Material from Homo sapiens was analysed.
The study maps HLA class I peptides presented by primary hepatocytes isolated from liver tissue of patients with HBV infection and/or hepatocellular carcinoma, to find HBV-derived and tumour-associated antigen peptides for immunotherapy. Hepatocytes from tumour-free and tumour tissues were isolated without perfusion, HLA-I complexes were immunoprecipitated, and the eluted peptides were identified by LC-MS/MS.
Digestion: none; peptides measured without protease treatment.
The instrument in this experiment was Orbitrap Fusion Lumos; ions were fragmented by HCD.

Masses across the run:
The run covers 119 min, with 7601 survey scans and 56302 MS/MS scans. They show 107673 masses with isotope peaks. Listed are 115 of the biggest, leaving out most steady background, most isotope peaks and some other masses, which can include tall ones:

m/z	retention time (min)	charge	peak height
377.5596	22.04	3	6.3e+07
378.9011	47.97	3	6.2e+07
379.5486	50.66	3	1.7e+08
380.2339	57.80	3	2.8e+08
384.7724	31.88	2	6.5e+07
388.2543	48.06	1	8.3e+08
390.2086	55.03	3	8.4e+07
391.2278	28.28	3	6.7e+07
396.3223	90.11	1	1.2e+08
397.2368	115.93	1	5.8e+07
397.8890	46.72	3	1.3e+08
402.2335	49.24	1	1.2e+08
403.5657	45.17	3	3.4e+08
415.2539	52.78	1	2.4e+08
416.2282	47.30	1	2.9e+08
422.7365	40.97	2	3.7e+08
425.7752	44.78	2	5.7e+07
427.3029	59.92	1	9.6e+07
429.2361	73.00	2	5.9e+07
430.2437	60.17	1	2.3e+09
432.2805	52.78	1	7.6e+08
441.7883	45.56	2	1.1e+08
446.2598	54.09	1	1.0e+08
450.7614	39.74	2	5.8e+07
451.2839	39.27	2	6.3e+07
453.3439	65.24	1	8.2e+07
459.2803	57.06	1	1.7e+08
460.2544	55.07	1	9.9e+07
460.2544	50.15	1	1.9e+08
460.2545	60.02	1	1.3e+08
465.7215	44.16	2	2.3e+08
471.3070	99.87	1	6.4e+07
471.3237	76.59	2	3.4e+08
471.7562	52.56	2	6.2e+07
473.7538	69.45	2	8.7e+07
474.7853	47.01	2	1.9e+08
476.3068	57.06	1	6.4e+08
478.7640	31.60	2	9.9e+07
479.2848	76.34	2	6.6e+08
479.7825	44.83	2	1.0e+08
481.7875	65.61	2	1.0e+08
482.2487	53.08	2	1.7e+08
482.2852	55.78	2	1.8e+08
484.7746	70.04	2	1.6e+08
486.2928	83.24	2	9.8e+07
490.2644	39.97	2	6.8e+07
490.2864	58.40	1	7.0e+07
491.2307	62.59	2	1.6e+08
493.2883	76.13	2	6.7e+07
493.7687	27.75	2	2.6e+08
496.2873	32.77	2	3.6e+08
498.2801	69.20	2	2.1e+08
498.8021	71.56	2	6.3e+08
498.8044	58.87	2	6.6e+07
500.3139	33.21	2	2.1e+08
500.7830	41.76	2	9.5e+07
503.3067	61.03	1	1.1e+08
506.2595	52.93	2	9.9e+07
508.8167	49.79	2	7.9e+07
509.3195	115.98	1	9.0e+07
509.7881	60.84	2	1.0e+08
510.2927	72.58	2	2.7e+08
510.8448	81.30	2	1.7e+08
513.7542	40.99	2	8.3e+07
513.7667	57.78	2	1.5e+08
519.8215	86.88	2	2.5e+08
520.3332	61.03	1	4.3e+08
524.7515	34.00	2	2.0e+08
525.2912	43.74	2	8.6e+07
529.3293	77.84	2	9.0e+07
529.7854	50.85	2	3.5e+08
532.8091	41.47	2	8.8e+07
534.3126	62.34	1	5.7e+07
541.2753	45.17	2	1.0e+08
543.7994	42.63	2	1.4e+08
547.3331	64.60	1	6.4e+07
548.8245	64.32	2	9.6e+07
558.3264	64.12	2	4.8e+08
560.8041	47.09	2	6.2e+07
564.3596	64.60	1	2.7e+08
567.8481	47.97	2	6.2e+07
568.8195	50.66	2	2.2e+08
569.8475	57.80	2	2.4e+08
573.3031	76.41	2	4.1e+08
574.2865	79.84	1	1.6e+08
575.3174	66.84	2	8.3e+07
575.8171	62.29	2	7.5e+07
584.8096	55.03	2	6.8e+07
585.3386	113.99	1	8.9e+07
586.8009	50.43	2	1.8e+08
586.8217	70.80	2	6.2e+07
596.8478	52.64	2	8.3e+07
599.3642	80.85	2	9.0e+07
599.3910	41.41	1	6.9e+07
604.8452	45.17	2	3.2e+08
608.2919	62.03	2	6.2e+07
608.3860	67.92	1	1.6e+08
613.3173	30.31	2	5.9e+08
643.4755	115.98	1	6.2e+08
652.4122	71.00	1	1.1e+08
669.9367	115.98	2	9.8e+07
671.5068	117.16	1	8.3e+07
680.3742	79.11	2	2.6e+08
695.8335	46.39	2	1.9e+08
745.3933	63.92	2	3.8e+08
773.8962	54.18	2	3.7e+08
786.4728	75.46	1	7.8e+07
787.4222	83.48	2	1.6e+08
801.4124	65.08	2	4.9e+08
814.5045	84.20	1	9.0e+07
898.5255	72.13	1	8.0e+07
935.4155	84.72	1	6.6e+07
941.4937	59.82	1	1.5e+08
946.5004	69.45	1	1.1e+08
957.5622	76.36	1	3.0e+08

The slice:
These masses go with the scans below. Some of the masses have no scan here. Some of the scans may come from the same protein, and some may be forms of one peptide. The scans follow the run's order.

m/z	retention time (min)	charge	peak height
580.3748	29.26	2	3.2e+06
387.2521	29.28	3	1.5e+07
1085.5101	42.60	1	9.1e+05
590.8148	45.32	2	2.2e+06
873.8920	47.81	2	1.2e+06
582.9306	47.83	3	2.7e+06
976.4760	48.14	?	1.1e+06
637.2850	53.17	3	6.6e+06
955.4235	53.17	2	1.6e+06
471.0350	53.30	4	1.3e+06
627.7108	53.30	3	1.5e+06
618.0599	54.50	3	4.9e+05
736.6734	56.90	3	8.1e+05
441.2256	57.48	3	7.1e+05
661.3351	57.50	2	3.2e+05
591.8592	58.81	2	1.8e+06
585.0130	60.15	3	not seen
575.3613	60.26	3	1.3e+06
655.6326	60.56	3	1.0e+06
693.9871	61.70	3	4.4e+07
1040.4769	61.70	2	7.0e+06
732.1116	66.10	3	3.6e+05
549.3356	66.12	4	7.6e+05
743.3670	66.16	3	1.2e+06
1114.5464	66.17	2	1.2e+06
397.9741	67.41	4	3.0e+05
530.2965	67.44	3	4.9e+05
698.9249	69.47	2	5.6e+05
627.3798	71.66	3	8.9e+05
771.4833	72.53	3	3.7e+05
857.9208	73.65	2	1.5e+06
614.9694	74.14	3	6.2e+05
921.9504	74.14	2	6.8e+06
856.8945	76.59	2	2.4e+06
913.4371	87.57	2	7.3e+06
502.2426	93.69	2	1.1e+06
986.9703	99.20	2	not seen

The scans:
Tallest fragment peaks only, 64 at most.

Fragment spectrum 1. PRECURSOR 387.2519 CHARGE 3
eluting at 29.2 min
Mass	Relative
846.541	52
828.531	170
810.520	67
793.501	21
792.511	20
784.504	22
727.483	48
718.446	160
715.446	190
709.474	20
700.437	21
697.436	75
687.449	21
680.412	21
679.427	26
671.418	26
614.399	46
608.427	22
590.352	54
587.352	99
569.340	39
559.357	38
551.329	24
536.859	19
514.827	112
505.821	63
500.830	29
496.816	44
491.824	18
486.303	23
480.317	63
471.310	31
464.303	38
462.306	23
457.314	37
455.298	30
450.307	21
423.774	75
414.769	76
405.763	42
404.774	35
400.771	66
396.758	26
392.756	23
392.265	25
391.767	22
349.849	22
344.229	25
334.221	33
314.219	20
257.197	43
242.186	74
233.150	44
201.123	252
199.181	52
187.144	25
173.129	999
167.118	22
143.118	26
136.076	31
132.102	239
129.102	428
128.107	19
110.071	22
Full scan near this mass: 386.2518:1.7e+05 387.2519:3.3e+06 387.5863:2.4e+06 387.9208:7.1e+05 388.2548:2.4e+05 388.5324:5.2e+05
Best hit: SLIKKGKATTI
Probability: 99%
Lower-ranked matches: none
Protein: Carbamoyl-phosphate synthase [ammonia], mitochondrial (CPS1, P31327)
Identified fragments: 132.102 = y1; 173.129 = a2; 201.123 = b2; 233.150 = y2; 242.186 = int. IK; 257.197 = int. KK; 314.219 = int. KKG; 404.774 = b8-H2O++; 414.769 = y8-H2O++; 423.774 = y8++; 455.298 = b9-H2O++; 464.303 = b9++; 471.310 = y9-H2O++; 480.317 = y9++; 505.821 = b10-H2O++; 514.827 = b10++; 536.859 = y10++; 590.352 = y6; 700.437 = y7-H2O; 718.446 = y7; 828.531 = y8-H2O; 846.541 = y8

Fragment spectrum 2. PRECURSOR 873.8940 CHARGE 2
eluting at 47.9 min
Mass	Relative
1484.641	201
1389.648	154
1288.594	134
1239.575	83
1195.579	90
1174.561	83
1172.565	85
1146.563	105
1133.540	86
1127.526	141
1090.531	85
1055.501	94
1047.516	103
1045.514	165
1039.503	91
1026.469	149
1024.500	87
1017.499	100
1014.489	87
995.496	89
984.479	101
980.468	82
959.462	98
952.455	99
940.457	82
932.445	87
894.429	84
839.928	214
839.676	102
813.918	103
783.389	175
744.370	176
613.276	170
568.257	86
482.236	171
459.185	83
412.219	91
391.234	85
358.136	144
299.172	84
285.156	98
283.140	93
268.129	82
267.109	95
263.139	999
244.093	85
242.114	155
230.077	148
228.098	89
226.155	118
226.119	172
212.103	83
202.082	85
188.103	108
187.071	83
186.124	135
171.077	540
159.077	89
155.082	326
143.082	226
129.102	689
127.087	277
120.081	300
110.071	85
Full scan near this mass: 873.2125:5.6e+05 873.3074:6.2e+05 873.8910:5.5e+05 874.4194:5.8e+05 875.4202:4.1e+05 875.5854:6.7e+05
Best hit: NDQTNEGIMHESKPF
Probability: 99%
Lower-ranked matches: none
Protein: Carbamoyl-phosphate synthase [ammonia], mitochondrial (CPS1, P31327)
Identified fragments: 110.071 = Imm-H; 120.081 = Imm-F; 202.082 = a2; 230.077 = b2; 263.139 = y2; 358.136 = b3; 391.234 = y3; 459.185 = b4; 482.236 = int. HESK; 744.370 = y6; 1045.514 = y9; 1174.561 = y10; 1288.594 = y11; 1389.648 = y12; 1484.641 = b13

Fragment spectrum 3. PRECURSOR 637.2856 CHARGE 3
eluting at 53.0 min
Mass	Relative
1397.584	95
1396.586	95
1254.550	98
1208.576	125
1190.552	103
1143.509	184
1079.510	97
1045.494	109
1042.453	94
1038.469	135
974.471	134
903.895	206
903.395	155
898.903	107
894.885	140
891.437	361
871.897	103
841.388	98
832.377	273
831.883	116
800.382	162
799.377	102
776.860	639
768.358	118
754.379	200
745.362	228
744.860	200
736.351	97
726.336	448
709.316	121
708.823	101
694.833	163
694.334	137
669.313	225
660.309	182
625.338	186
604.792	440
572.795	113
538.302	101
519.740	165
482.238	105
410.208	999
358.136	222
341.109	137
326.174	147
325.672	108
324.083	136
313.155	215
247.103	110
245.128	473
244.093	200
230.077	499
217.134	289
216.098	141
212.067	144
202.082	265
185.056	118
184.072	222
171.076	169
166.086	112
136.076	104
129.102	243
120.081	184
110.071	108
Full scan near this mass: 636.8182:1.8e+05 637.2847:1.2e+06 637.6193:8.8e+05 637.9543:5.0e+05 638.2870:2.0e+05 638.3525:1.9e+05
Compared with scan 2, the neutral mass is about 163.06 Da heavier. Shared peaks include scan 2's b2 and b3. Moved by the same mass: scan 2's y9 to 1208.576 (y10 here).
Best hit: NDQTNEGIM(ox)HESKPFF
Probability: 99%
Lower-ranked matches: none
Protein: Carbamoyl-phosphate synthase [ammonia], mitochondrial (CPS1, P31327)
Identified fragments: 110.071 = Imm-H; 120.081 = Imm-F; 166.086 = y1; 202.082 = a2; 212.067 = b2-H2O; 216.098 = int. TN; 217.134 = int. PF-CO; 230.077 = b2; 244.093 = int. DQ; 245.128 = int. PF; 313.155 = y2; 341.109 = b3-NH3; 358.136 = b3; 410.208 = y3; 482.238 = int. HESK; 519.740 = y8++; 538.302 = y4; 572.795 = y10-CH4SO++; 604.792 = y10++; 625.338 = y5; 660.309 = y11-H2O++; 669.313 = y11++; 694.334 = y12-CH4SO++; 694.833 = y12-CH4SO++ isotope; 726.336 = y12++; 744.860 = y13-CH4SO++; 745.362 = y13-CH4SO++ isotope; 754.379 = y6; 776.860 = y13++; 831.883 = y14-H2O++; 832.377 = y14-NH3++; 891.437 = y7; 974.471 = y8-CH4SO; 1038.469 = y8; 1208.576 = y10

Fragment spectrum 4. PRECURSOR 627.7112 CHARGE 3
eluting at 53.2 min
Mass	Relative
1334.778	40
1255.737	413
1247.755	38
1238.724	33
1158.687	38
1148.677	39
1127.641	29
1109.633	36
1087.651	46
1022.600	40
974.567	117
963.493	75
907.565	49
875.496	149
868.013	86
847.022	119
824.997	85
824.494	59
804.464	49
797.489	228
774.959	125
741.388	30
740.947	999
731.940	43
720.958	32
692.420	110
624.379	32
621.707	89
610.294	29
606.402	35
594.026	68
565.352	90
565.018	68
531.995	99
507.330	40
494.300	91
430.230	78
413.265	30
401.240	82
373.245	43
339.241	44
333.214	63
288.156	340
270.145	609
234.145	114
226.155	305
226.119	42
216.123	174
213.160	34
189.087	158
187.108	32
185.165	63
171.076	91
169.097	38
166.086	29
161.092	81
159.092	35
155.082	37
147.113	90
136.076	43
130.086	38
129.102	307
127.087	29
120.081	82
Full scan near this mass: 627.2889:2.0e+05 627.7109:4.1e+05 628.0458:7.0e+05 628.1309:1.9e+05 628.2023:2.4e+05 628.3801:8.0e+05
Best hit: TSVLPKPALVASRVEVSK
Probability: 99%
Lower-ranked matches: none
Protein: Carbamoyl-phosphate synthase [ammonia], mitochondrial (CPS1, P31327)
Identified fragments: 129.102 = y1-H2O; 130.086 = y1-NH3; 147.113 = y1; 161.092 = a2; 169.097 = int. PA; 171.076 = b2-H2O; 185.165 = int. VL-CO; 187.108 = int. SV; 189.087 = b2; 213.160 = int. VL; 226.155 = int. PK; 234.145 = y2; 270.145 = b3-H2O; 288.156 = b3; 333.214 = y3; 339.241 = int. LPK; 373.245 = a4; 401.240 = b4; 507.330 = int. PKPAL; 531.995 = y15+++; 565.018 = y16+++; 565.352 = y16+++ isotope; 594.026 = y17+++; 606.402 = int. PKPALV; 621.707 = precursor-H2O+++; 692.420 = y13++; 731.940 = y14-H2O++; 740.947 = y14++; 774.959 = b15++; 797.489 = y15++; 804.464 = y7; 824.494 = b16++; 824.997 = b16++ isotope; 847.022 = y16++; 868.013 = b17++; 875.496 = y8; 907.565 = b9; 974.567 = y9; 1087.651 = y10; 1158.687 = y11; 1255.737 = y12

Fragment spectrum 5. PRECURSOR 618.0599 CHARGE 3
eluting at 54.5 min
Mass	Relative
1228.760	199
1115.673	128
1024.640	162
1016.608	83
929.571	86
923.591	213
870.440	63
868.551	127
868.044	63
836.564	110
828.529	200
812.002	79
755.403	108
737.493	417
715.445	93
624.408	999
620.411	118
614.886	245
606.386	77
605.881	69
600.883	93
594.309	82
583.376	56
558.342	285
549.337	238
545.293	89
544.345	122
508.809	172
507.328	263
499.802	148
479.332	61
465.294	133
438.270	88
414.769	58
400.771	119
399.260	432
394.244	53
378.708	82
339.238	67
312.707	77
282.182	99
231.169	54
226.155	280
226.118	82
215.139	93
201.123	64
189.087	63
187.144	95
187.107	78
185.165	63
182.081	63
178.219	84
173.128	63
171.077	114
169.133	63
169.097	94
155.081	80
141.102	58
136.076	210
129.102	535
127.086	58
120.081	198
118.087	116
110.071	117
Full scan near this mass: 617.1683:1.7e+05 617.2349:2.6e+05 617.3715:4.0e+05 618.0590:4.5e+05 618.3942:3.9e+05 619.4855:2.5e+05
Best hit: KKGKATTITSVLPKPALV
Probability: 99%
Lower-ranked matches: none
Protein: Carbamoyl-phosphate synthase [ammonia], mitochondrial (CPS1, P31327)
Identified fragments: 118.087 = y1; 129.102 = b2++; 141.102 = int. PA-CO; 169.097 = int. PA; 171.077 = int. TS-H2O; 187.107 = int. SV; 187.144 = int. TI-CO; 189.087 = int. TS; 215.139 = int. TI; 226.155 = int. PK; 231.169 = y2; 282.182 = int. PAL; 312.707 = y6++; 339.238 = int. LPK; 394.244 = int. PKPA; 399.260 = y4; 414.769 = b8++; 465.294 = b9++; 499.802 = b10-H2O++; 507.328 = int. PKPAL; 508.809 = b10++; 549.337 = b11-H2O++; 558.342 = b11++; 605.881 = b12-H2O++; 606.386 = b12-H2O++ isotope; 614.886 = b12++; 624.408 = y6; 715.445 = b7; 737.493 = y7; 828.529 = b8; 836.564 = y8; 868.044 = b17++; 868.551 = b17++ isotope; 923.591 = y9; 929.571 = b9; 1016.608 = b10; 1024.640 = y10; 1115.673 = b11; 1228.760 = b12

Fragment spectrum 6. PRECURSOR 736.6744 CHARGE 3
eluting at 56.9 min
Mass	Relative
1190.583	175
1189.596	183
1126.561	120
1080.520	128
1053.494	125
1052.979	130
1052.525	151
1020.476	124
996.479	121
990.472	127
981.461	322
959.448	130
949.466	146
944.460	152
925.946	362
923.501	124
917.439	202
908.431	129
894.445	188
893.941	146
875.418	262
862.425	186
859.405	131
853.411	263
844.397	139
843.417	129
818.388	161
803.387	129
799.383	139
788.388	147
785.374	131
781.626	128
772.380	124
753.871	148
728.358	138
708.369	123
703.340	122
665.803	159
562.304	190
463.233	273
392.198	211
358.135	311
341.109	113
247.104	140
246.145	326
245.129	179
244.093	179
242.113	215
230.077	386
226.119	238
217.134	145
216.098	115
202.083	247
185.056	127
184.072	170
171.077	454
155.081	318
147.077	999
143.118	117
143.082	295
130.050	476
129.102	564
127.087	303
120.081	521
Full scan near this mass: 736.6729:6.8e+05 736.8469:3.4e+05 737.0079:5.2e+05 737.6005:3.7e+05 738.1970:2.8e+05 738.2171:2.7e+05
Compared with scan 3, this peptide measures about 298.17 Da heavier. The peaks in common include scan 3's b2 and b3. Shifted by that mass, divided by the ion's charge: scan 3's y3 to 708.369 (y6 here), y5 to 923.501 (y8 here), y6 to 1052.525 (y9 here), y7 to 1189.596 (y10 here), y10++ to 753.871 (y13++ here).
Best hit: NDQTNEGIM(ox)HESKPFFAVQ
Probability: 99%
Lower-ranked matches: none
Protein: Carbamoyl-phosphate synthase [ammonia], mitochondrial (CPS1, P31327)
Identified fragments: 120.081 = Imm-F; 130.050 = y1-NH3; 147.077 = y1; 202.083 = a2; 230.077 = b2; 246.145 = y2; 341.109 = b3-NH3; 358.135 = b3; 392.198 = int. PFF; 463.233 = int. PFFA; 562.304 = int. PFFAV; 708.369 = y6; 753.871 = y13++; 818.388 = y14++; 843.417 = y15-CH4SO++; 875.418 = y15++; 893.941 = y16-CH4SO++; 894.445 = y16-CH4SO++ isotope; 917.439 = y16-NH3++; 923.501 = y8; 925.946 = y16++; 981.461 = y17-NH3++; 1052.525 = y9; 1189.596 = y10

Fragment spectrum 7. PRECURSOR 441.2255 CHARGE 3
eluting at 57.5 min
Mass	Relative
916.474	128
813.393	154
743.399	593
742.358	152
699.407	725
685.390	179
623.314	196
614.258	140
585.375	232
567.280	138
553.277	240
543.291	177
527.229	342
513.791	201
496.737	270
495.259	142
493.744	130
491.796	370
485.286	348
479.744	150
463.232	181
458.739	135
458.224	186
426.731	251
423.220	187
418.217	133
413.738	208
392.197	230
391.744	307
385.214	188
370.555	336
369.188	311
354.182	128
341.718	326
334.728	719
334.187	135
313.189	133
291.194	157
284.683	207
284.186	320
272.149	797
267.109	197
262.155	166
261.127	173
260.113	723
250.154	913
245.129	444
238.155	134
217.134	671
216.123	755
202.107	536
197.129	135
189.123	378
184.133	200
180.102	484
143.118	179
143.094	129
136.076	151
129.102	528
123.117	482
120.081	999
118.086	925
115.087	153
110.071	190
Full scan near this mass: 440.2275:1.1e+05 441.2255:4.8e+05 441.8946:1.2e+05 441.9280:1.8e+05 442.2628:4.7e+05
Best hit: IM(ox)HESKPFFAV
Probability: 99%
Lower-ranked matches: none
Protein: Carbamoyl-phosphate synthase [ammonia], mitochondrial (CPS1, P31327)
Identified fragments: 110.071 = Imm-H; 118.086 = y1; 120.081 = Imm-F; 189.123 = y2; 197.129 = b2-CH4SO; 261.127 = b2; 334.187 = b3-CH4SO; 463.232 = b4-CH4SO; 493.744 = b8++; 527.229 = b4; 567.280 = b9++; 614.258 = b5; 742.358 = b6

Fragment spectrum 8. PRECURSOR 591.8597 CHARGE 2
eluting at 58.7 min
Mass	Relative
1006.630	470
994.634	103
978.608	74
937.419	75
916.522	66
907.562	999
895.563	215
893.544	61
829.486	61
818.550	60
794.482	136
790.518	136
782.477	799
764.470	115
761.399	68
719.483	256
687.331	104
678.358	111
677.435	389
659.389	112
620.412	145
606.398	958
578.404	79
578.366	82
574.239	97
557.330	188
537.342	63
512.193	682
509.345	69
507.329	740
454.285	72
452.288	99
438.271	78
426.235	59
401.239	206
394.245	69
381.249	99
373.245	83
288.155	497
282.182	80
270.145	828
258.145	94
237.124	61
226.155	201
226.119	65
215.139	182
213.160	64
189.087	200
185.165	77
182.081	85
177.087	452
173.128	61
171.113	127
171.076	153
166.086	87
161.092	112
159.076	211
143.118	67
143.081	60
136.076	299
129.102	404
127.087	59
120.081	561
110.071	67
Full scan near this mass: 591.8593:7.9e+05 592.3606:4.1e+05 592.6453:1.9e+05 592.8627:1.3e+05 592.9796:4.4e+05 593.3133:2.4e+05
Against scan 4, the neutral mass is about 698.41 Da lighter. Shared peaks include scan 4's b2, b3, b4 and b9. Shifted by that mass: scan 4's y8 to 177.087 (y2 here), y12 to 557.330 (y6 here).
Best hit: TSVLPKPALVAS
Probability: 99%
Lower-ranked matches: none
Protein: Carbamoyl-phosphate synthase [ammonia], mitochondrial (CPS1, P31327)
Identified fragments: 143.118 = int. VA-CO; 159.076 = y2-H2O; 161.092 = a2; 171.076 = b2-H2O; 171.113 = int. VA; 177.087 = y2; 185.165 = int. VL-CO; 189.087 = b2; 213.160 = int. VL; 226.155 = int. PK; 258.145 = y3-H2O; 270.145 = b3-H2O; 282.182 = int. PAL; 288.155 = b3; 373.245 = a4; 381.249 = int. PALV; 394.245 = int. PKPA; 401.239 = b4; 452.288 = int. PALVA; 454.285 = b9++; 507.329 = int. PKPAL; 557.330 = y6; 606.398 = int. PKPALV; 764.470 = y8-H2O; 782.477 = y8; 794.482 = b8; 895.563 = y9; 907.562 = b9; 994.634 = y10; 1006.630 = b10

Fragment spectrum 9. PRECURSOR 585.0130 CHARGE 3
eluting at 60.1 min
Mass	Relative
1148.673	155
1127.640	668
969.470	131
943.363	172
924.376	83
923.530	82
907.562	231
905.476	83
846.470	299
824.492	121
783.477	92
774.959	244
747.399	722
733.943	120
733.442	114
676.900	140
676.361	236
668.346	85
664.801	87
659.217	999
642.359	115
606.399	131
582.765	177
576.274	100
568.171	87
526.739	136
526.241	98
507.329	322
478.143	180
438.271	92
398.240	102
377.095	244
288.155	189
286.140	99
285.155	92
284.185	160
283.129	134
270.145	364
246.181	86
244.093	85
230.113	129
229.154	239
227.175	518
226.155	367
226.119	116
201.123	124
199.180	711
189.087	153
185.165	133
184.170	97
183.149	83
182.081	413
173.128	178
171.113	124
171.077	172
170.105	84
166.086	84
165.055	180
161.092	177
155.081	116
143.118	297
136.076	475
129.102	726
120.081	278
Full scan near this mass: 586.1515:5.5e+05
Against scan 4, this peptide measures about 128.09 Da lighter. The peaks in common include that scan's b2, b3, b9, b15++ and b16++. Shifted by that mass, divided by the ion's charge: scan 4's y7 to 676.361 (y6 here), y8 to 747.399 (y7 here), y9 to 846.470 (y8 here), y12 to 1127.640 (y11 here), y14++ to 676.900 (y13++ here).
Best hit: TSVLPKPALVASRVEVS
Probability: 99%
Lower-ranked matches: none
Protein: Carbamoyl-phosphate synthase [ammonia], mitochondrial (CPS1, P31327)
Identified fragments: 161.092 = a2; 171.077 = b2-H2O; 189.087 = b2; 270.145 = b3-H2O; 288.155 = b3; 507.329 = int. PKPAL; 606.399 = int. PKPALV; 676.361 = y6; 676.900 = y13++; 733.442 = y14++; 733.943 = y14++ isotope; 747.399 = y7; 774.959 = b15++; 824.492 = b16++; 846.470 = y8; 907.562 = b9; 1127.640 = y11

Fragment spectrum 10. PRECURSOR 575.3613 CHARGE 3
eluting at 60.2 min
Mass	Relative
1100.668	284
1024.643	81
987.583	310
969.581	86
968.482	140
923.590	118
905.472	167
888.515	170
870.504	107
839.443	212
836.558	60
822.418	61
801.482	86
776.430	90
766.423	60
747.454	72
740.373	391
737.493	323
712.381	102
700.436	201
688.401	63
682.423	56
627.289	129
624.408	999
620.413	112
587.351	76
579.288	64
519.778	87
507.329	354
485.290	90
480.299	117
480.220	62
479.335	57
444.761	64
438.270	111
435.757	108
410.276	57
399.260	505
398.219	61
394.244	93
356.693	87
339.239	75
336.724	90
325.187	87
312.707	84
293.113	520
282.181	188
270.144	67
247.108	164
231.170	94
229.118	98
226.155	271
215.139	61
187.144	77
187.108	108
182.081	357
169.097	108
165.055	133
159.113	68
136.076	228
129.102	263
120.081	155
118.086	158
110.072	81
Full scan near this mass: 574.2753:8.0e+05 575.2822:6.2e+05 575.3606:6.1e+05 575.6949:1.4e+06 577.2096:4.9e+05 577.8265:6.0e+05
Against scan 5, the neutral mass is about 128.10 Da lighter. Recurring here: that scan's y2, y4, y6, y6++, y7, y8, y9 and y10. Shifted by that mass, divided by the ion's charge: scan 5's b7 to 587.351 (b6 here), b8 to 700.436 (b7 here), b9 to 801.482 (b8 here), b10 to 888.515 (b9 here), b10++ to 444.761 (b9++ here).
Best hit: KGKATTITSVLPKPALV
Probability: 99%
Lower-ranked matches: none
Protein: Carbamoyl-phosphate synthase [ammonia], mitochondrial (CPS1, P31327)
Identified fragments: 118.086 = y1; 159.113 = int. SV-CO; 169.097 = b2-NH3; 187.108 = int. SV; 187.144 = int. TI-CO; 215.139 = int. TI; 226.155 = int. PK; 231.170 = y2; 282.181 = int. PAL; 312.707 = y6++; 339.239 = int. LPK; 394.244 = int. PKPA; 399.260 = y4; 410.276 = int. KPAL; 435.757 = b9-H2O++; 444.761 = b9++; 485.290 = b10-H2O++; 507.329 = int. PKPAL; 587.351 = b6; 624.408 = y6; 682.423 = b7-H2O; 700.436 = b7; 737.493 = y7; 747.454 = b15++; 801.482 = b8; 836.558 = y8; 870.504 = b9-H2O; 888.515 = b9; 923.590 = y9; 969.581 = b10-H2O; 987.583 = b10; 1024.643 = y10; 1100.668 = b11
Looks chimeric with: FLHDNIVEY/2 at m/z 575.28, with 182.081 = y1; 398.219 = b3; 627.289 = b5; 740.373 = b6; 839.443 = b7; 968.482 = b8

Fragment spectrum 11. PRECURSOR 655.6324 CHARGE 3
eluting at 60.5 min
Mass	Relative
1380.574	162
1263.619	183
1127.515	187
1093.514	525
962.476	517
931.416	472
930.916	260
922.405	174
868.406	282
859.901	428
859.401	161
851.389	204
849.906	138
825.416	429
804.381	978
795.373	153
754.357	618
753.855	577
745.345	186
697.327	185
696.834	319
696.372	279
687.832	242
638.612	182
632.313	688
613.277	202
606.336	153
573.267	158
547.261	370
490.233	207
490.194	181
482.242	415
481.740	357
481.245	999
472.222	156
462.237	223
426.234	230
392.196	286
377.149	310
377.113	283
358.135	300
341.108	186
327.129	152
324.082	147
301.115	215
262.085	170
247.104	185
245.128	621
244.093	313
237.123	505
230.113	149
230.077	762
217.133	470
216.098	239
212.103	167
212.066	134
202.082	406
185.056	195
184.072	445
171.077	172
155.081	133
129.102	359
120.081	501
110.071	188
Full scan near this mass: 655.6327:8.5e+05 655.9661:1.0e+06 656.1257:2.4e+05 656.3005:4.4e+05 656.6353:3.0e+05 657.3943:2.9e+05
Compared with scan 2, this peptide measures about 218.10 Da heavier. Recurring here: that scan's b2 and b3. Shifted by that mass: that scan's y2 to 481.245 (y4 here), y6 to 962.476 (y8 here), y9 to 1263.619 (y11 here).
Best hit: NDQTNEGIMHESKPFFA
Probability: 99%
Lower-ranked matches: none
Protein: Carbamoyl-phosphate synthase [ammonia], mitochondrial (CPS1, P31327)
Identified fragments: 110.071 = Imm-H; 120.081 = Imm-F; 202.082 = a2; 212.066 = b2-H2O; 212.103 = int. QT-H2O; 216.098 = int. TN; 217.133 = int. PF-CO; 230.077 = b2; 230.113 = int. QT; 237.123 = y2; 244.093 = int. DQ; 245.128 = int. PF; 301.115 = int. NEG; 341.108 = b3-NH3; 358.135 = b3; 392.196 = int. PFF; 481.245 = y4; 481.740 = y8++; 482.242 = y8++ isotope; 547.261 = y9++; 632.313 = y11++; 687.832 = y12-H2O++; 696.372 = y6; 696.834 = y12++; 745.345 = y13-NH3++; 753.855 = y13++; 754.357 = y13++ isotope; 795.373 = y14-H2O++; 804.381 = y14++; 825.416 = y7; 859.401 = y15-H2O++; 859.901 = y15-NH3++; 868.406 = y15++; 962.476 = y8; 1093.514 = y9; 1263.619 = y11

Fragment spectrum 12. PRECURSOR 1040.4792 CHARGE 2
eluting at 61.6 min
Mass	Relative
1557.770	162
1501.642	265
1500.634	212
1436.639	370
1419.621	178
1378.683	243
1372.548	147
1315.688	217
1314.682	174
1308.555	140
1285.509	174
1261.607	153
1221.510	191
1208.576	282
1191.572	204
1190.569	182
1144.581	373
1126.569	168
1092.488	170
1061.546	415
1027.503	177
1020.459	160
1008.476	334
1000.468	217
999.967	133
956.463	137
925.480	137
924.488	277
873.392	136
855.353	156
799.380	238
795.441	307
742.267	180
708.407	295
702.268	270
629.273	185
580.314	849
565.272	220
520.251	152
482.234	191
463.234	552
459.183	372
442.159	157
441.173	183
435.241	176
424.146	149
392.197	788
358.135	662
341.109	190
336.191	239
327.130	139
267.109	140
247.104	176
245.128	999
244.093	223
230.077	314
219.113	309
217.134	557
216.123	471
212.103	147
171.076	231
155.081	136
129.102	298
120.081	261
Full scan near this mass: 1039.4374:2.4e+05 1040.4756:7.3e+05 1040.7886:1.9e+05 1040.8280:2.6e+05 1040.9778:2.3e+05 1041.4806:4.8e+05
Against scan 6, the neutral mass is about 128.06 Da lighter. Shared peaks include that scan's b2 and b3. Moved by the same mass: that scan's y6 to 580.314 (y5 here), y8 to 795.441 (y7 here), y9 to 924.488 (y8 here), y10 to 1061.546 (y9 here).
Best hit: NDQTNEGIM(ox)HESKPFFAV
Probability: 99%
Lower-ranked matches: none
Protein: Carbamoyl-phosphate synthase [ammonia], mitochondrial (CPS1, P31327)
Identified fragments: 120.081 = Imm-F; 230.077 = b2; 336.191 = y3; 341.109 = b3-NH3; 358.135 = b3; 392.197 = int. PFF; 441.173 = b4-H2O; 442.159 = b4-NH3; 459.183 = b4; 463.234 = int. PFFA; 482.234 = int. HESK; 580.314 = y5; 702.268 = b6; 708.407 = y6; 742.267 = b7-NH3; 795.441 = y7; 855.353 = b8-NH3; 924.488 = y8; 1008.476 = precursor-CH4SO++; 1061.546 = y9; 1144.581 = y10-CH4SO; 1190.569 = y10-H2O; 1191.572 = y10-H2O isotope; 1208.576 = y10; 1221.510 = b11-CH4SO; 1285.509 = b11; 1314.682 = y12-CH4SO; 1315.688 = y12-CH4SO isotope; 1372.548 = b12; 1378.683 = y12; 1436.639 = b13-CH4SO; 1500.634 = b13; 1501.642 = b13 isotope; 1557.770 = y14-CH4SO

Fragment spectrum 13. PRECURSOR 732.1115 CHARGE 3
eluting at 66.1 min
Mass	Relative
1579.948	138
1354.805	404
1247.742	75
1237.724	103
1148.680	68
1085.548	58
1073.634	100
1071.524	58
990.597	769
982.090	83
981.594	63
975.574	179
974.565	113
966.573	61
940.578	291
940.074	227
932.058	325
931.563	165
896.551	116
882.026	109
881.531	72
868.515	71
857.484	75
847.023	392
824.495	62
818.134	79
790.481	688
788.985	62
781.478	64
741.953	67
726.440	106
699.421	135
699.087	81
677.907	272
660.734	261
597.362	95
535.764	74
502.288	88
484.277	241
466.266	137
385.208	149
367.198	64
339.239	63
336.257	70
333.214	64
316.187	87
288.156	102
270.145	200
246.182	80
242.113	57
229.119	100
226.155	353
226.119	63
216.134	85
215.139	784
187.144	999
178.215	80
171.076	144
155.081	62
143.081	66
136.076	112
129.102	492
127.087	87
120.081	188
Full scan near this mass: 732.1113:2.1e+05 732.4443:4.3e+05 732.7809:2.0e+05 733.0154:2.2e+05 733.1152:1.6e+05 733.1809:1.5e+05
Best hit: TITSVLPKPALVASRVEVSKV
Probability: 99%
Lower-ranked matches: none
Protein: Carbamoyl-phosphate synthase [ammonia], mitochondrial (CPS1, P31327)
Identified fragments: 187.144 = a2; 215.139 = b2; 216.134 = int. SK; 226.155 = int. PK; 229.119 = int. VE; 246.182 = y2; 270.145 = int. TSV-H2O; 288.156 = int. TSV; 316.187 = b3; 333.214 = y3; 339.239 = int. LPK; 385.208 = b4-H2O; 484.277 = b5-H2O; 502.288 = b5; 597.362 = b6-H2O; 660.734 = y19+++; 677.907 = y13++; 726.440 = precursor-NH3+++; 741.953 = y14++; 781.478 = y15-H2O++; 790.481 = y15++; 847.023 = y16++; 882.026 = b17++; 896.551 = y17++; 931.563 = b18++; 932.058 = b18++ isotope; 940.074 = y18++; 940.578 = y18++ isotope; 974.565 = y9; 981.594 = y19-H2O++; 982.090 = y19-NH3++; 990.597 = y19++; 1073.634 = y10; 1354.805 = y13; 1579.948 = y15

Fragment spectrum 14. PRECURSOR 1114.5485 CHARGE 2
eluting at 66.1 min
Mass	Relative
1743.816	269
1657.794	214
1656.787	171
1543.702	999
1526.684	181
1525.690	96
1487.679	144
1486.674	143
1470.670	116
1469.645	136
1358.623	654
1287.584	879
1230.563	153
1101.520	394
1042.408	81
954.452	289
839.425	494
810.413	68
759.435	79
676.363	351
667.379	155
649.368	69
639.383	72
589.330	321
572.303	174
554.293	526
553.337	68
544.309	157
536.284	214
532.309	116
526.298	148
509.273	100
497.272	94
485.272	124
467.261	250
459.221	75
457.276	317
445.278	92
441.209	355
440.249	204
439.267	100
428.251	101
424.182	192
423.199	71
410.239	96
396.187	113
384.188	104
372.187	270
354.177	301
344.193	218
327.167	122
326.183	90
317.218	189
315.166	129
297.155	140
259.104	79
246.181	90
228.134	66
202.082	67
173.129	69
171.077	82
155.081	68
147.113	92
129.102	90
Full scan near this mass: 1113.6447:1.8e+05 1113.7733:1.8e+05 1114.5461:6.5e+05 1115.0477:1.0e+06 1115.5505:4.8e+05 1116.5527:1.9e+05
Best hit: LGSGGLSIGQAGEFDYSGSQAVK
Probability: 98%
Lower-ranked matches: none
Protein: Carbamoyl-phosphate synthase [ammonia], mitochondrial (CPS1, P31327)
Identified fragments: 129.102 = y1-H2O; 147.113 = y1; 202.082 = int. GSG; 228.134 = int. GGL; 246.181 = y2; 259.104 = int. GSGG; 297.155 = b4-H2O; 315.166 = b4; 317.218 = y3; 344.193 = a5; 354.177 = b5-H2O; 372.187 = b5; 428.251 = y4-NH3; 445.278 = y4; 457.276 = a6; 467.261 = b6-H2O; 485.272 = b6; 532.309 = y5; 544.309 = a7; 554.293 = b7-H2O; 572.303 = b7; 589.330 = y6; 667.379 = b8-H2O; 676.363 = y7; 839.425 = y8; 954.452 = y9; 1101.520 = y10; 1230.563 = y11; 1287.584 = y12; 1358.623 = y13; 1469.645 = y14-NH3; 1486.674 = y14; 1487.679 = y14 isotope; 1525.690 = y15-H2O; 1526.684 = y15-NH3; 1543.702 = y15; 1656.787 = y16; 1657.794 = y16 isotope; 1743.816 = y17

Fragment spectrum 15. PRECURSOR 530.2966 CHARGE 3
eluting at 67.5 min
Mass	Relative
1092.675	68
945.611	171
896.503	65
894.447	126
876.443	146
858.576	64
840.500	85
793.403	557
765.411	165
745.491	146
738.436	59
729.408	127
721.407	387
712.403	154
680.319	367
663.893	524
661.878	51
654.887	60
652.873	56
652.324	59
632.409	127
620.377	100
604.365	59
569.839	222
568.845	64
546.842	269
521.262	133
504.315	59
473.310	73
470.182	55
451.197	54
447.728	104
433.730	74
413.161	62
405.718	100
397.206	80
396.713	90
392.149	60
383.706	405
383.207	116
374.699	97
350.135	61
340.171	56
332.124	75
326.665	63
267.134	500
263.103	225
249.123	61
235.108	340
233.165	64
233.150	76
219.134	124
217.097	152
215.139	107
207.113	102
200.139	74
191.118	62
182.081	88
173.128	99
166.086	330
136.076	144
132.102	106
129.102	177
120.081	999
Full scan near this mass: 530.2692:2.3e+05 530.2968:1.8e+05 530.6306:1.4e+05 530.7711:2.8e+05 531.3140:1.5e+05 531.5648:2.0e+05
Best hit: FDSFFSLIKKGKAT
Probability: 99%
Lower-ranked matches: none
Protein: Carbamoyl-phosphate synthase [ammonia], mitochondrial (CPS1, P31327)
Identified fragments: 120.081 = Imm-F; 235.108 = a2; 263.103 = b2; 332.124 = b3-H2O; 350.135 = b3; 473.310 = y9++; 504.315 = y5; 546.842 = y10++; 620.377 = y11++; 632.409 = y6; 654.887 = y12-H2O++; 663.893 = y12++; 712.403 = y13-H2O++; 721.407 = y13++; 745.491 = y7; 858.576 = y8; 945.611 = y9; 1092.675 = y10

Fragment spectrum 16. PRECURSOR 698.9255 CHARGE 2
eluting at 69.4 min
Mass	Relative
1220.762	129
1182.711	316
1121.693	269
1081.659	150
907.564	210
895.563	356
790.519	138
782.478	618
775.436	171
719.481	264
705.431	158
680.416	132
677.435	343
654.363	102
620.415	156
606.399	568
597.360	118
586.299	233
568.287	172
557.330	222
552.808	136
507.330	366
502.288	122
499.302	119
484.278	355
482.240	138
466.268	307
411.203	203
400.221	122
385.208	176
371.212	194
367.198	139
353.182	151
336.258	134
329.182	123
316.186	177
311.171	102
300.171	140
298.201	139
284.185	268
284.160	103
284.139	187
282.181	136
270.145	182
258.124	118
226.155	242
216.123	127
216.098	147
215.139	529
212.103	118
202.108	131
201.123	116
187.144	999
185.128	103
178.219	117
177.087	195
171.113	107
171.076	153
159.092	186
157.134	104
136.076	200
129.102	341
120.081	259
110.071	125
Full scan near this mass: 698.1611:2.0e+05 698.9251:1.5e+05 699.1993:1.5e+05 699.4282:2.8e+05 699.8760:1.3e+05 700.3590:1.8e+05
Relative to scan 8, this peptide measures about 214.13 Da heavier. Shared peaks include scan 8's y2, y6, y8 and y9. Shifted by that mass: that scan's b3 to 502.288 (b5 here), b9 to 1121.693 (b11 here), b10 to 1220.762 (b12 here).
Best hit: TITSVLPKPALVAS
Probability: 99%
Lower-ranked matches: none
Protein: Carbamoyl-phosphate synthase [ammonia], mitochondrial (CPS1, P31327)
Identified fragments: 177.087 = y2; 187.144 = a2; 215.139 = b2; 282.181 = int. PAL; 316.186 = b3; 385.208 = b4-H2O; 484.278 = b5-H2O; 502.288 = b5; 507.330 = int. PKPAL; 557.330 = y6; 597.360 = b6-H2O; 606.399 = int. PKPALV; 782.478 = y8; 895.563 = y9; 1081.659 = y11; 1121.693 = b11; 1182.711 = y12; 1220.762 = b12

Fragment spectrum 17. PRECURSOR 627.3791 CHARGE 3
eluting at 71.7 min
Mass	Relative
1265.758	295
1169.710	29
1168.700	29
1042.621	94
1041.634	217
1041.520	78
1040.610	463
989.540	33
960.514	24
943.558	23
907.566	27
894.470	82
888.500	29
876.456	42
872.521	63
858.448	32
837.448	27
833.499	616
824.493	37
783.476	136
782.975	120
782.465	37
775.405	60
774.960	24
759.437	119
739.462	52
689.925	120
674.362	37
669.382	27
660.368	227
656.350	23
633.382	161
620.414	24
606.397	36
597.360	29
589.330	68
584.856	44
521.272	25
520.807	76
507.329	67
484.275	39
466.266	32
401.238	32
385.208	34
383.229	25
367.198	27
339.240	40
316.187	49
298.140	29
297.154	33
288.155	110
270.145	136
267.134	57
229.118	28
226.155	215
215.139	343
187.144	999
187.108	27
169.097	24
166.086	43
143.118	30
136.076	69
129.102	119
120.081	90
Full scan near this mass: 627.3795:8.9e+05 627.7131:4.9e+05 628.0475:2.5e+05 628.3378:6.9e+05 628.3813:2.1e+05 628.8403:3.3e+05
Against scan 13, the neutral mass is about 314.20 Da lighter. Shared peaks include that scan's b2 and b3. Moved by the same mass, divided by the ion's charge: that scan's y9 to 660.368 (y6 here), y10 to 759.437 (y7 here), y13 to 1040.610 (y10 here), y13++ to 520.807 (y10++ here), y14++ to 584.856 (y11++ here).
Best hit: TITSVLPKPALVASRVEV
Probability: 99%
Lower-ranked matches: none
Protein: Carbamoyl-phosphate synthase [ammonia], mitochondrial (CPS1, P31327)
Identified fragments: 169.097 = int. PA; 187.108 = int. SV; 187.144 = a2; 215.139 = b2; 226.155 = int. PK; 229.118 = y2-H2O; 270.145 = int. TSV-H2O; 288.155 = int. TSV; 316.187 = b3; 339.240 = int. LPK; 385.208 = b4-H2O; 401.238 = int. ITSV; 484.275 = b5-H2O; 507.329 = int. PKPAL; 520.807 = y10++; 584.856 = y11++; 589.330 = y5; 597.360 = b6-H2O; 606.397 = int. PKPALV; 633.382 = y12++; 660.368 = y6; 689.925 = b14++; 739.462 = y14++; 759.437 = y7; 782.975 = y15++; 783.476 = y15++ isotope; 824.493 = y16-H2O++; 833.499 = y16++; 872.521 = y8; 943.558 = y9; 1040.610 = y10; 1168.700 = y11; 1169.710 = y11 isotope; 1265.758 = y12
Looks chimeric with: TLFGNNKLTTF/2 at m/z 628.34, with 166.086 = y1; 267.134 = y2; 775.405 = b7; 837.448 = y7; 888.500 = b8; 894.470 = y8; 989.540 = b9

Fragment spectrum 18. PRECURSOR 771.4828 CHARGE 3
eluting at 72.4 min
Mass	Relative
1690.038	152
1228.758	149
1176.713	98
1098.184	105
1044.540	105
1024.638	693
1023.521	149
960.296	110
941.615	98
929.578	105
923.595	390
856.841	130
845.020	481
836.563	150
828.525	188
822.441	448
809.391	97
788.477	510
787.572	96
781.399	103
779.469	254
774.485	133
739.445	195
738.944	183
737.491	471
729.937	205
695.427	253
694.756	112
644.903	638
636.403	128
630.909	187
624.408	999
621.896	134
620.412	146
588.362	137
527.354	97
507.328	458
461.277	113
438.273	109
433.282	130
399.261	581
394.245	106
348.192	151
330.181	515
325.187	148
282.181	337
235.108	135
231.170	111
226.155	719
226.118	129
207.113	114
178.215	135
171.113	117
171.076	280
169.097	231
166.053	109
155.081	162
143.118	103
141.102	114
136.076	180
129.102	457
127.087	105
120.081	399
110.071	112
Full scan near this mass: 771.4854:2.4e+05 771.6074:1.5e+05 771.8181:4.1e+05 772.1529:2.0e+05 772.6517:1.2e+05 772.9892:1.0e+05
Against scan 5, this peptide measures about 460.27 Da heavier. The peaks in common include that scan's y2, y4, y6, y7, y8, y9 and y10. Moved by the same mass, divided by the ion's charge: that scan's b8++ to 644.903 (b12++ here), b9++ to 695.427 (b13++ here), b10++ to 738.944 (b14++ here), b11++ to 788.477 (b15++ here), b12++ to 845.020 (b16++ here).
Best hit: FSLIKKGKATTITSVLPKPALV
Probability: 99%
Lower-ranked matches: none
Protein: Carbamoyl-phosphate synthase [ammonia], mitochondrial (CPS1, P31327)
Identified fragments: 120.081 = Imm-F; 141.102 = int. PA-CO; 169.097 = int. PA; 207.113 = a2; 226.155 = int. PK; 231.170 = y2; 235.108 = b2; 282.181 = int. PAL; 330.181 = b3-H2O; 348.192 = b3; 394.245 = int. PKPA; 399.261 = y4; 433.282 = a4; 461.277 = b4; 507.328 = int. PKPAL; 527.354 = y5; 588.362 = b11++; 624.408 = y6; 644.903 = b12++; 695.427 = b13++; 729.937 = b14-H2O++; 737.491 = y7; 738.944 = b14++; 739.445 = b14++ isotope; 774.485 = b7; 779.469 = b15-H2O++; 788.477 = b15++; 836.563 = y8; 845.020 = b16++; 923.595 = y9; 1024.638 = y10; 1098.184 = b21++

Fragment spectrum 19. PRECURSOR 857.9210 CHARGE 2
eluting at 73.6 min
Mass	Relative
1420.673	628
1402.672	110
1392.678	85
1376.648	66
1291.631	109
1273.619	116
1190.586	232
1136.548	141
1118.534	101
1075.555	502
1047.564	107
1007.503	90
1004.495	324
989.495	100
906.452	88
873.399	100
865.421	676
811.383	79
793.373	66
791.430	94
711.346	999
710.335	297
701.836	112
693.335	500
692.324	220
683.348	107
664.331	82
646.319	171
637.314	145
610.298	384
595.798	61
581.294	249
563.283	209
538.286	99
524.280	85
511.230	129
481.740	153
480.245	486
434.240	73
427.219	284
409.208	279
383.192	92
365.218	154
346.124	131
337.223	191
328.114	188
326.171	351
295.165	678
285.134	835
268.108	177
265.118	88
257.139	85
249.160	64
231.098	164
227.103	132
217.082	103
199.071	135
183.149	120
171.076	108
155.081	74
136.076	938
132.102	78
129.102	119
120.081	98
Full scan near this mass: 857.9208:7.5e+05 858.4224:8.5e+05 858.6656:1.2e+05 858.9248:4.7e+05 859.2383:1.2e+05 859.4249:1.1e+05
Best hit: FHPEVTPGPIDTEYL
Probability: 99%
Lower-ranked matches: none
Protein: Carbamoyl-phosphate synthase [ammonia], mitochondrial (CPS1, P31327)
Identified fragments: 120.081 = Imm-F; 132.102 = y1; 136.076 = Imm-Y; 155.081 = int. PG; 199.071 = int. DT-H2O; 217.082 = int. DT; 227.103 = int. PE; 231.098 = int. TE; 257.139 = a2; 285.134 = b2; 295.165 = y2; 326.171 = int. PEV; 328.114 = int. DTE-H2O; 346.124 = int. DTE; 365.218 = int. PGPI; 383.192 = int. GPID; 427.219 = int. PEVT; 480.245 = int. PGPID; 481.740 = b9++; 511.230 = b4; 538.286 = b10++; 581.294 = int. PEVTPG; 595.798 = b11++; 610.298 = b5; 637.314 = b12-H2O++; 646.319 = b12++; 683.348 = a6; 693.335 = b6-H2O; 701.836 = b13-H2O++; 711.346 = b6; 865.421 = b8; 1004.495 = y9; 1047.564 = a10; 1075.555 = b10; 1190.586 = b11; 1273.619 = b12-H2O; 1291.631 = b12; 1392.678 = a13; 1402.672 = b13-H2O; 1420.673 = b13

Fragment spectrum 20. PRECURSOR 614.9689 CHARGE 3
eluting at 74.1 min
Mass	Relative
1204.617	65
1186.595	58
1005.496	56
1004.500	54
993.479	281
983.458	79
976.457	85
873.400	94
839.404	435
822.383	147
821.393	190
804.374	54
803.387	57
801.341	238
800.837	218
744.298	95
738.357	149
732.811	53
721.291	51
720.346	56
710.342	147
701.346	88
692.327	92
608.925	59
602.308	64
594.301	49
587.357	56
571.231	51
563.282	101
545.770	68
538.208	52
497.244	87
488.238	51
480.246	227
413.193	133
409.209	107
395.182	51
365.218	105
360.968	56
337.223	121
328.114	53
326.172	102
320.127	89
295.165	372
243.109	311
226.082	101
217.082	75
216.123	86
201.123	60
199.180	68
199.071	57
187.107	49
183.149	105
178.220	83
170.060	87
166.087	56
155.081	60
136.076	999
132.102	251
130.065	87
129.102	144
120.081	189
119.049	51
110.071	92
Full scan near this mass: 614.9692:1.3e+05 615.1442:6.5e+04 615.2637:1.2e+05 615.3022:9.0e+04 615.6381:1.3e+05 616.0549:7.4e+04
Compared with scan 19, this peptide measures about 128.06 Da heavier. Shared peaks include scan 19's y1, y2 and y9. Shifted by that mass, divided by the ion's charge: scan 19's b2 to 413.193 (b3 here), b5 to 738.357 (b6 here), b6 to 839.404 (b7 here), b8 to 993.479 (b9 here), b9++ to 545.770 (b10++ here).
Best hit: QFHPEVTPGPIDTEYL
Probability: 99%
Lower-ranked matches: none
Protein: Carbamoyl-phosphate synthase [ammonia], mitochondrial (CPS1, P31327)
Identified fragments: 110.071 = Imm-H; 120.081 = Imm-F; 132.102 = y1; 136.076 = Imm-Y; 155.081 = int. PG; 199.071 = int. DT-H2O; 201.123 = int. VT; 217.082 = int. DT; 295.165 = y2; 326.172 = int. PEV; 365.218 = int. PGPI; 395.182 = b3-H2O; 413.193 = b3; 480.246 = int. PGPID; 488.238 = b9-H2O++; 497.244 = b9++; 545.770 = b10++; 602.308 = b11++; 701.346 = b13-H2O++; 710.342 = b13++; 720.346 = b6-H2O; 738.357 = b6; 821.393 = b7-H2O; 822.383 = b7-NH3; 839.404 = b7; 976.457 = b9-NH3; 993.479 = b9; 1004.500 = y9; 1005.496 = y9 isotope; 1186.595 = b11-NH3; 1204.617 = y11

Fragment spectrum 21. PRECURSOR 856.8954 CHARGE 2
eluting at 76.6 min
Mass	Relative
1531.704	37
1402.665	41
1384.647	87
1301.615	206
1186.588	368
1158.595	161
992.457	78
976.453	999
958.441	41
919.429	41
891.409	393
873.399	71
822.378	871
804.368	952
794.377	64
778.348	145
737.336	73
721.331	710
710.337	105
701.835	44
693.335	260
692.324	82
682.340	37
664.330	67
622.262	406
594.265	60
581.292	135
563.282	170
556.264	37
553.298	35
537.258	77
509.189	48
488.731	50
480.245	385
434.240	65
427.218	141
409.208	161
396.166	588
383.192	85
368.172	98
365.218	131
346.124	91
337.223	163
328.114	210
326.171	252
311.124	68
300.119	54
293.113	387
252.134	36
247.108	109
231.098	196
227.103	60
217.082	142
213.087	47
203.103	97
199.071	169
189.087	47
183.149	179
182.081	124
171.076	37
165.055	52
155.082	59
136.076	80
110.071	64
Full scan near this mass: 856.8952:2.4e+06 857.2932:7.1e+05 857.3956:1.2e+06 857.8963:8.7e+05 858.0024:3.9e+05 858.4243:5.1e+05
Best hit: (pyro)-QFHPEVTPGPIDTEY
Probability: 99%
Lower-ranked matches: none
Protein: Carbamoyl-phosphate synthase [ammonia], mitochondrial (CPS1, P31327)
Identified fragments: 110.071 = Imm-H; 136.076 = Imm-Y; 155.082 = int. PG; 182.081 = y1; 189.087 = int. DT-CO; 199.071 = int. DT-H2O; 203.103 = int. TE-CO; 213.087 = int. TE-H2O; 217.082 = int. DT; 227.103 = int. PE; 231.098 = int. TE; 252.134 = int. PGP; 293.113 = y2-H2O; 311.124 = y2; 326.171 = int. PEV; 328.114 = int. DTE-H2O; 346.124 = int. DTE; 365.218 = int. PGPI; 368.172 = a3; 383.192 = int. GPID; 396.166 = b3; 427.218 = int. PEVT; 480.245 = int. PGPID; 488.731 = b9++; 509.189 = y4-H2O; 537.258 = b10++; 556.264 = int. PIDTE; 581.292 = int. PEVTPG; 594.265 = a5; 622.262 = b5; 693.335 = a6; 701.835 = b13++; 721.331 = b6; 737.336 = y6; 804.368 = b7-H2O; 822.378 = b7; 873.399 = y8-H2O; 891.409 = y8; 919.429 = b8; 958.441 = b9-H2O; 976.453 = b9; 992.457 = y9; 1158.595 = a11; 1186.588 = b11; 1301.615 = b12; 1384.647 = b13-H2O; 1402.665 = b13; 1531.704 = b14

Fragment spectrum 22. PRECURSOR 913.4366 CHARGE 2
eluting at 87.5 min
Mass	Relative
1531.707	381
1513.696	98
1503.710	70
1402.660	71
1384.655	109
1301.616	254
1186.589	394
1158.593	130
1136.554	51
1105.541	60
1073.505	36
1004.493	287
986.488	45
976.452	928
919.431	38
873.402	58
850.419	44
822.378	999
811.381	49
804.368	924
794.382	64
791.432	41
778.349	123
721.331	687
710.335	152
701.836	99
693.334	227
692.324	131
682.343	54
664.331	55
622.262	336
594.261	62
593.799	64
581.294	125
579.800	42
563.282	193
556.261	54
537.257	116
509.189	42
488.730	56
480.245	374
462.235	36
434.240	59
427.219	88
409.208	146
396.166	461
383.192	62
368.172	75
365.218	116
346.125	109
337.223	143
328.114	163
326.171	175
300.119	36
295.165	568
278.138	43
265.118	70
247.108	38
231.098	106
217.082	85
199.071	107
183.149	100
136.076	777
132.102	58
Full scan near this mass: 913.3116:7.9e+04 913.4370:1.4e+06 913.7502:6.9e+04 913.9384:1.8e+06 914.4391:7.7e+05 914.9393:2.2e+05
Compared with scan 20, this peptide measures about 17.03 Da lighter. Recurring here: scan 20's y1, y2 and y9. Shifted by that mass, divided by the ion's charge: that scan's b3 to 396.166, b6 to 721.331, b7 to 822.378, b9 to 976.452, b9++ to 488.730.
Best hit: (pyro)-QFHPEVTPGPIDTEYL
Probability: 99%
Lower-ranked matches: none
Protein: Carbamoyl-phosphate synthase [ammonia], mitochondrial (CPS1, P31327)
Identified fragments: 132.102 = y1; 136.076 = Imm-Y; 199.071 = int. DT-H2O; 217.082 = int. DT; 231.098 = int. TE; 295.165 = y2; 326.171 = int. PEV; 328.114 = int. DTE-H2O; 346.125 = int. DTE; 365.218 = int. PGPI; 368.172 = a3; 383.192 = int. GPID; 396.166 = b3; 427.219 = int. PEVT; 480.245 = int. PGPID; 488.730 = b9++; 509.189 = int. DTEY; 537.257 = b10++; 556.261 = int. PIDTE; 581.294 = int. PEVTPG; 593.799 = b11++; 622.262 = b5; 693.334 = a6; 701.836 = b13++; 721.331 = b6; 794.382 = a7; 804.368 = b7-H2O; 822.378 = b7; 850.419 = y7; 919.431 = b8; 976.452 = b9; 986.488 = y9-H2O; 1004.493 = y9; 1073.505 = b10; 1105.541 = y10; 1158.593 = a11; 1186.589 = b11; 1301.616 = b12; 1384.655 = b13-H2O; 1402.660 = b13; 1503.710 = a14; 1513.696 = b14-H2O; 1531.707 = b14

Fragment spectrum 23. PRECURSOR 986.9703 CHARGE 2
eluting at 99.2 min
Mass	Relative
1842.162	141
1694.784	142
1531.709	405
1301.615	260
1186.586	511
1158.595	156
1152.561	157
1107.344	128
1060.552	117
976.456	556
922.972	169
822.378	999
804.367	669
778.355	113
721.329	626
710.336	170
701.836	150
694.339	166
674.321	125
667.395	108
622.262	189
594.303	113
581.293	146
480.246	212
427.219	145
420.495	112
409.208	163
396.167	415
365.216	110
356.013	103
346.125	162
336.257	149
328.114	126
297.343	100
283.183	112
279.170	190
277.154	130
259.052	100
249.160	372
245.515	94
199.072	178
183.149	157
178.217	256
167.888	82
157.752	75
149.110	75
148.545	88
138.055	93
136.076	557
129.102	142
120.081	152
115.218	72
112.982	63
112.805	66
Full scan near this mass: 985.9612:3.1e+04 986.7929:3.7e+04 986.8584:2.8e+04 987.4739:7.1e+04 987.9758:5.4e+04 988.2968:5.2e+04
Against scan 22, the neutral mass is about 147.07 Da heavier. The peaks in common include scan 22's b5, b6, b7, b9, b11, b12, b13++ and b14. Shifted by that mass: scan 22's y1 to 279.170 (y2 here).
Best hit: (pyro)-QFHPEVTPGPIDTEYLF
Probability: 99%
Lower-ranked matches: none
Protein: Carbamoyl-phosphate synthase [ammonia], mitochondrial (CPS1, P31327)
Identified fragments: 120.081 = Imm-F; 136.076 = Imm-Y; 249.160 = int. YL-CO; 277.154 = int. YL; 279.170 = y2; 328.114 = int. DTE-H2O; 346.125 = int. DTE; 365.216 = int. PGPI; 396.167 = b3; 427.219 = int. PEVT; 480.246 = int. PGPID; 581.293 = int. PEVTPG; 622.262 = b5; 701.836 = b13++; 721.329 = b6; 804.367 = b7-H2O; 822.378 = b7; 976.456 = b9; 1158.595 = a11; 1186.586 = b11; 1301.615 = b12; 1531.709 = b14; 1694.784 = b15

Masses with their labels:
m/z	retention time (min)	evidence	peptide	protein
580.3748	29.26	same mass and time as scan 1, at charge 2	SLIKKGKATTI	CPS1
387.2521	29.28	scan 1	SLIKKGKATTI	CPS1
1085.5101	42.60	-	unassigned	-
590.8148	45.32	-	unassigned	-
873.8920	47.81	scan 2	NDQTNEGIMHESKPF	CPS1
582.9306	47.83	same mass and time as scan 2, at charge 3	NDQTNEGIMHESKPF	CPS1
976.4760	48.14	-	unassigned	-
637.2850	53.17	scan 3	NDQTNEGIM(ox)HESKPFF	CPS1
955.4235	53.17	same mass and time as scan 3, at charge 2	NDQTNEGIM(ox)HESKPFF	CPS1
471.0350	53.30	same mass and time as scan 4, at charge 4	TSVLPKPALVASRVEVSK	CPS1
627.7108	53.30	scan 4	TSVLPKPALVASRVEVSK	CPS1
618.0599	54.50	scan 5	KKGKATTITSVLPKPALV	CPS1
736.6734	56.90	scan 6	NDQTNEGIM(ox)HESKPFFAVQ	CPS1
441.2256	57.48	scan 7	IM(ox)HESKPFFAV	CPS1
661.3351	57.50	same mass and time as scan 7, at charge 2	IM(ox)HESKPFFAV	CPS1
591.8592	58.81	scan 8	TSVLPKPALVAS	CPS1
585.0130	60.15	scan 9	TSVLPKPALVASRVEVS	CPS1
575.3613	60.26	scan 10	KGKATTITSVLPKPALV	CPS1
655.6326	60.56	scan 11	NDQTNEGIMHESKPFFA	CPS1
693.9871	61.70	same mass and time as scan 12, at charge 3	NDQTNEGIM(ox)HESKPFFAV	CPS1
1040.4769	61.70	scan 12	NDQTNEGIM(ox)HESKPFFAV	CPS1
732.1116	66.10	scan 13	TITSVLPKPALVASRVEVSKV	CPS1
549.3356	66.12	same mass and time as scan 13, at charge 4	TITSVLPKPALVASRVEVSKV	CPS1
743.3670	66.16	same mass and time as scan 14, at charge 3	LGSGGLSIGQAGEFDYSGSQAVK	CPS1
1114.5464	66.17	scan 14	LGSGGLSIGQAGEFDYSGSQAVK	CPS1
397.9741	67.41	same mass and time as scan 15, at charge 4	FDSFFSLIKKGKAT	CPS1
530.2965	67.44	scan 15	FDSFFSLIKKGKAT	CPS1
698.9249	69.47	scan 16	TITSVLPKPALVAS	CPS1
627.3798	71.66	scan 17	TITSVLPKPALVASRVEV	CPS1
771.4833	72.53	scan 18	FSLIKKGKATTITSVLPKPALV	CPS1
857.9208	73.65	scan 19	FHPEVTPGPIDTEYL	CPS1
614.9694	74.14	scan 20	QFHPEVTPGPIDTEYL	CPS1
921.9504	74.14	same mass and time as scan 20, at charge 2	QFHPEVTPGPIDTEYL	CPS1
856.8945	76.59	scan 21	(pyro)-QFHPEVTPGPIDTEY	CPS1
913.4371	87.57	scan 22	(pyro)-QFHPEVTPGPIDTEYL	CPS1
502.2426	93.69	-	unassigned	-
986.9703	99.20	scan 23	(pyro)-QFHPEVTPGPIDTEYLF	CPS1

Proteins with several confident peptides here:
- Scans 1, 2, 3, 4, 5, 6, 7, 8, 9, 10, 11, 12, 13, 14, 15, 16, 17, 18, 19, 20, 21, 22 and 23: 22 peptides of Carbamoyl-phosphate synthase [ammonia], mitochondrial (CPS1, P31327). These scans cover residues 357-425 and 428-450 of its 1500 residues.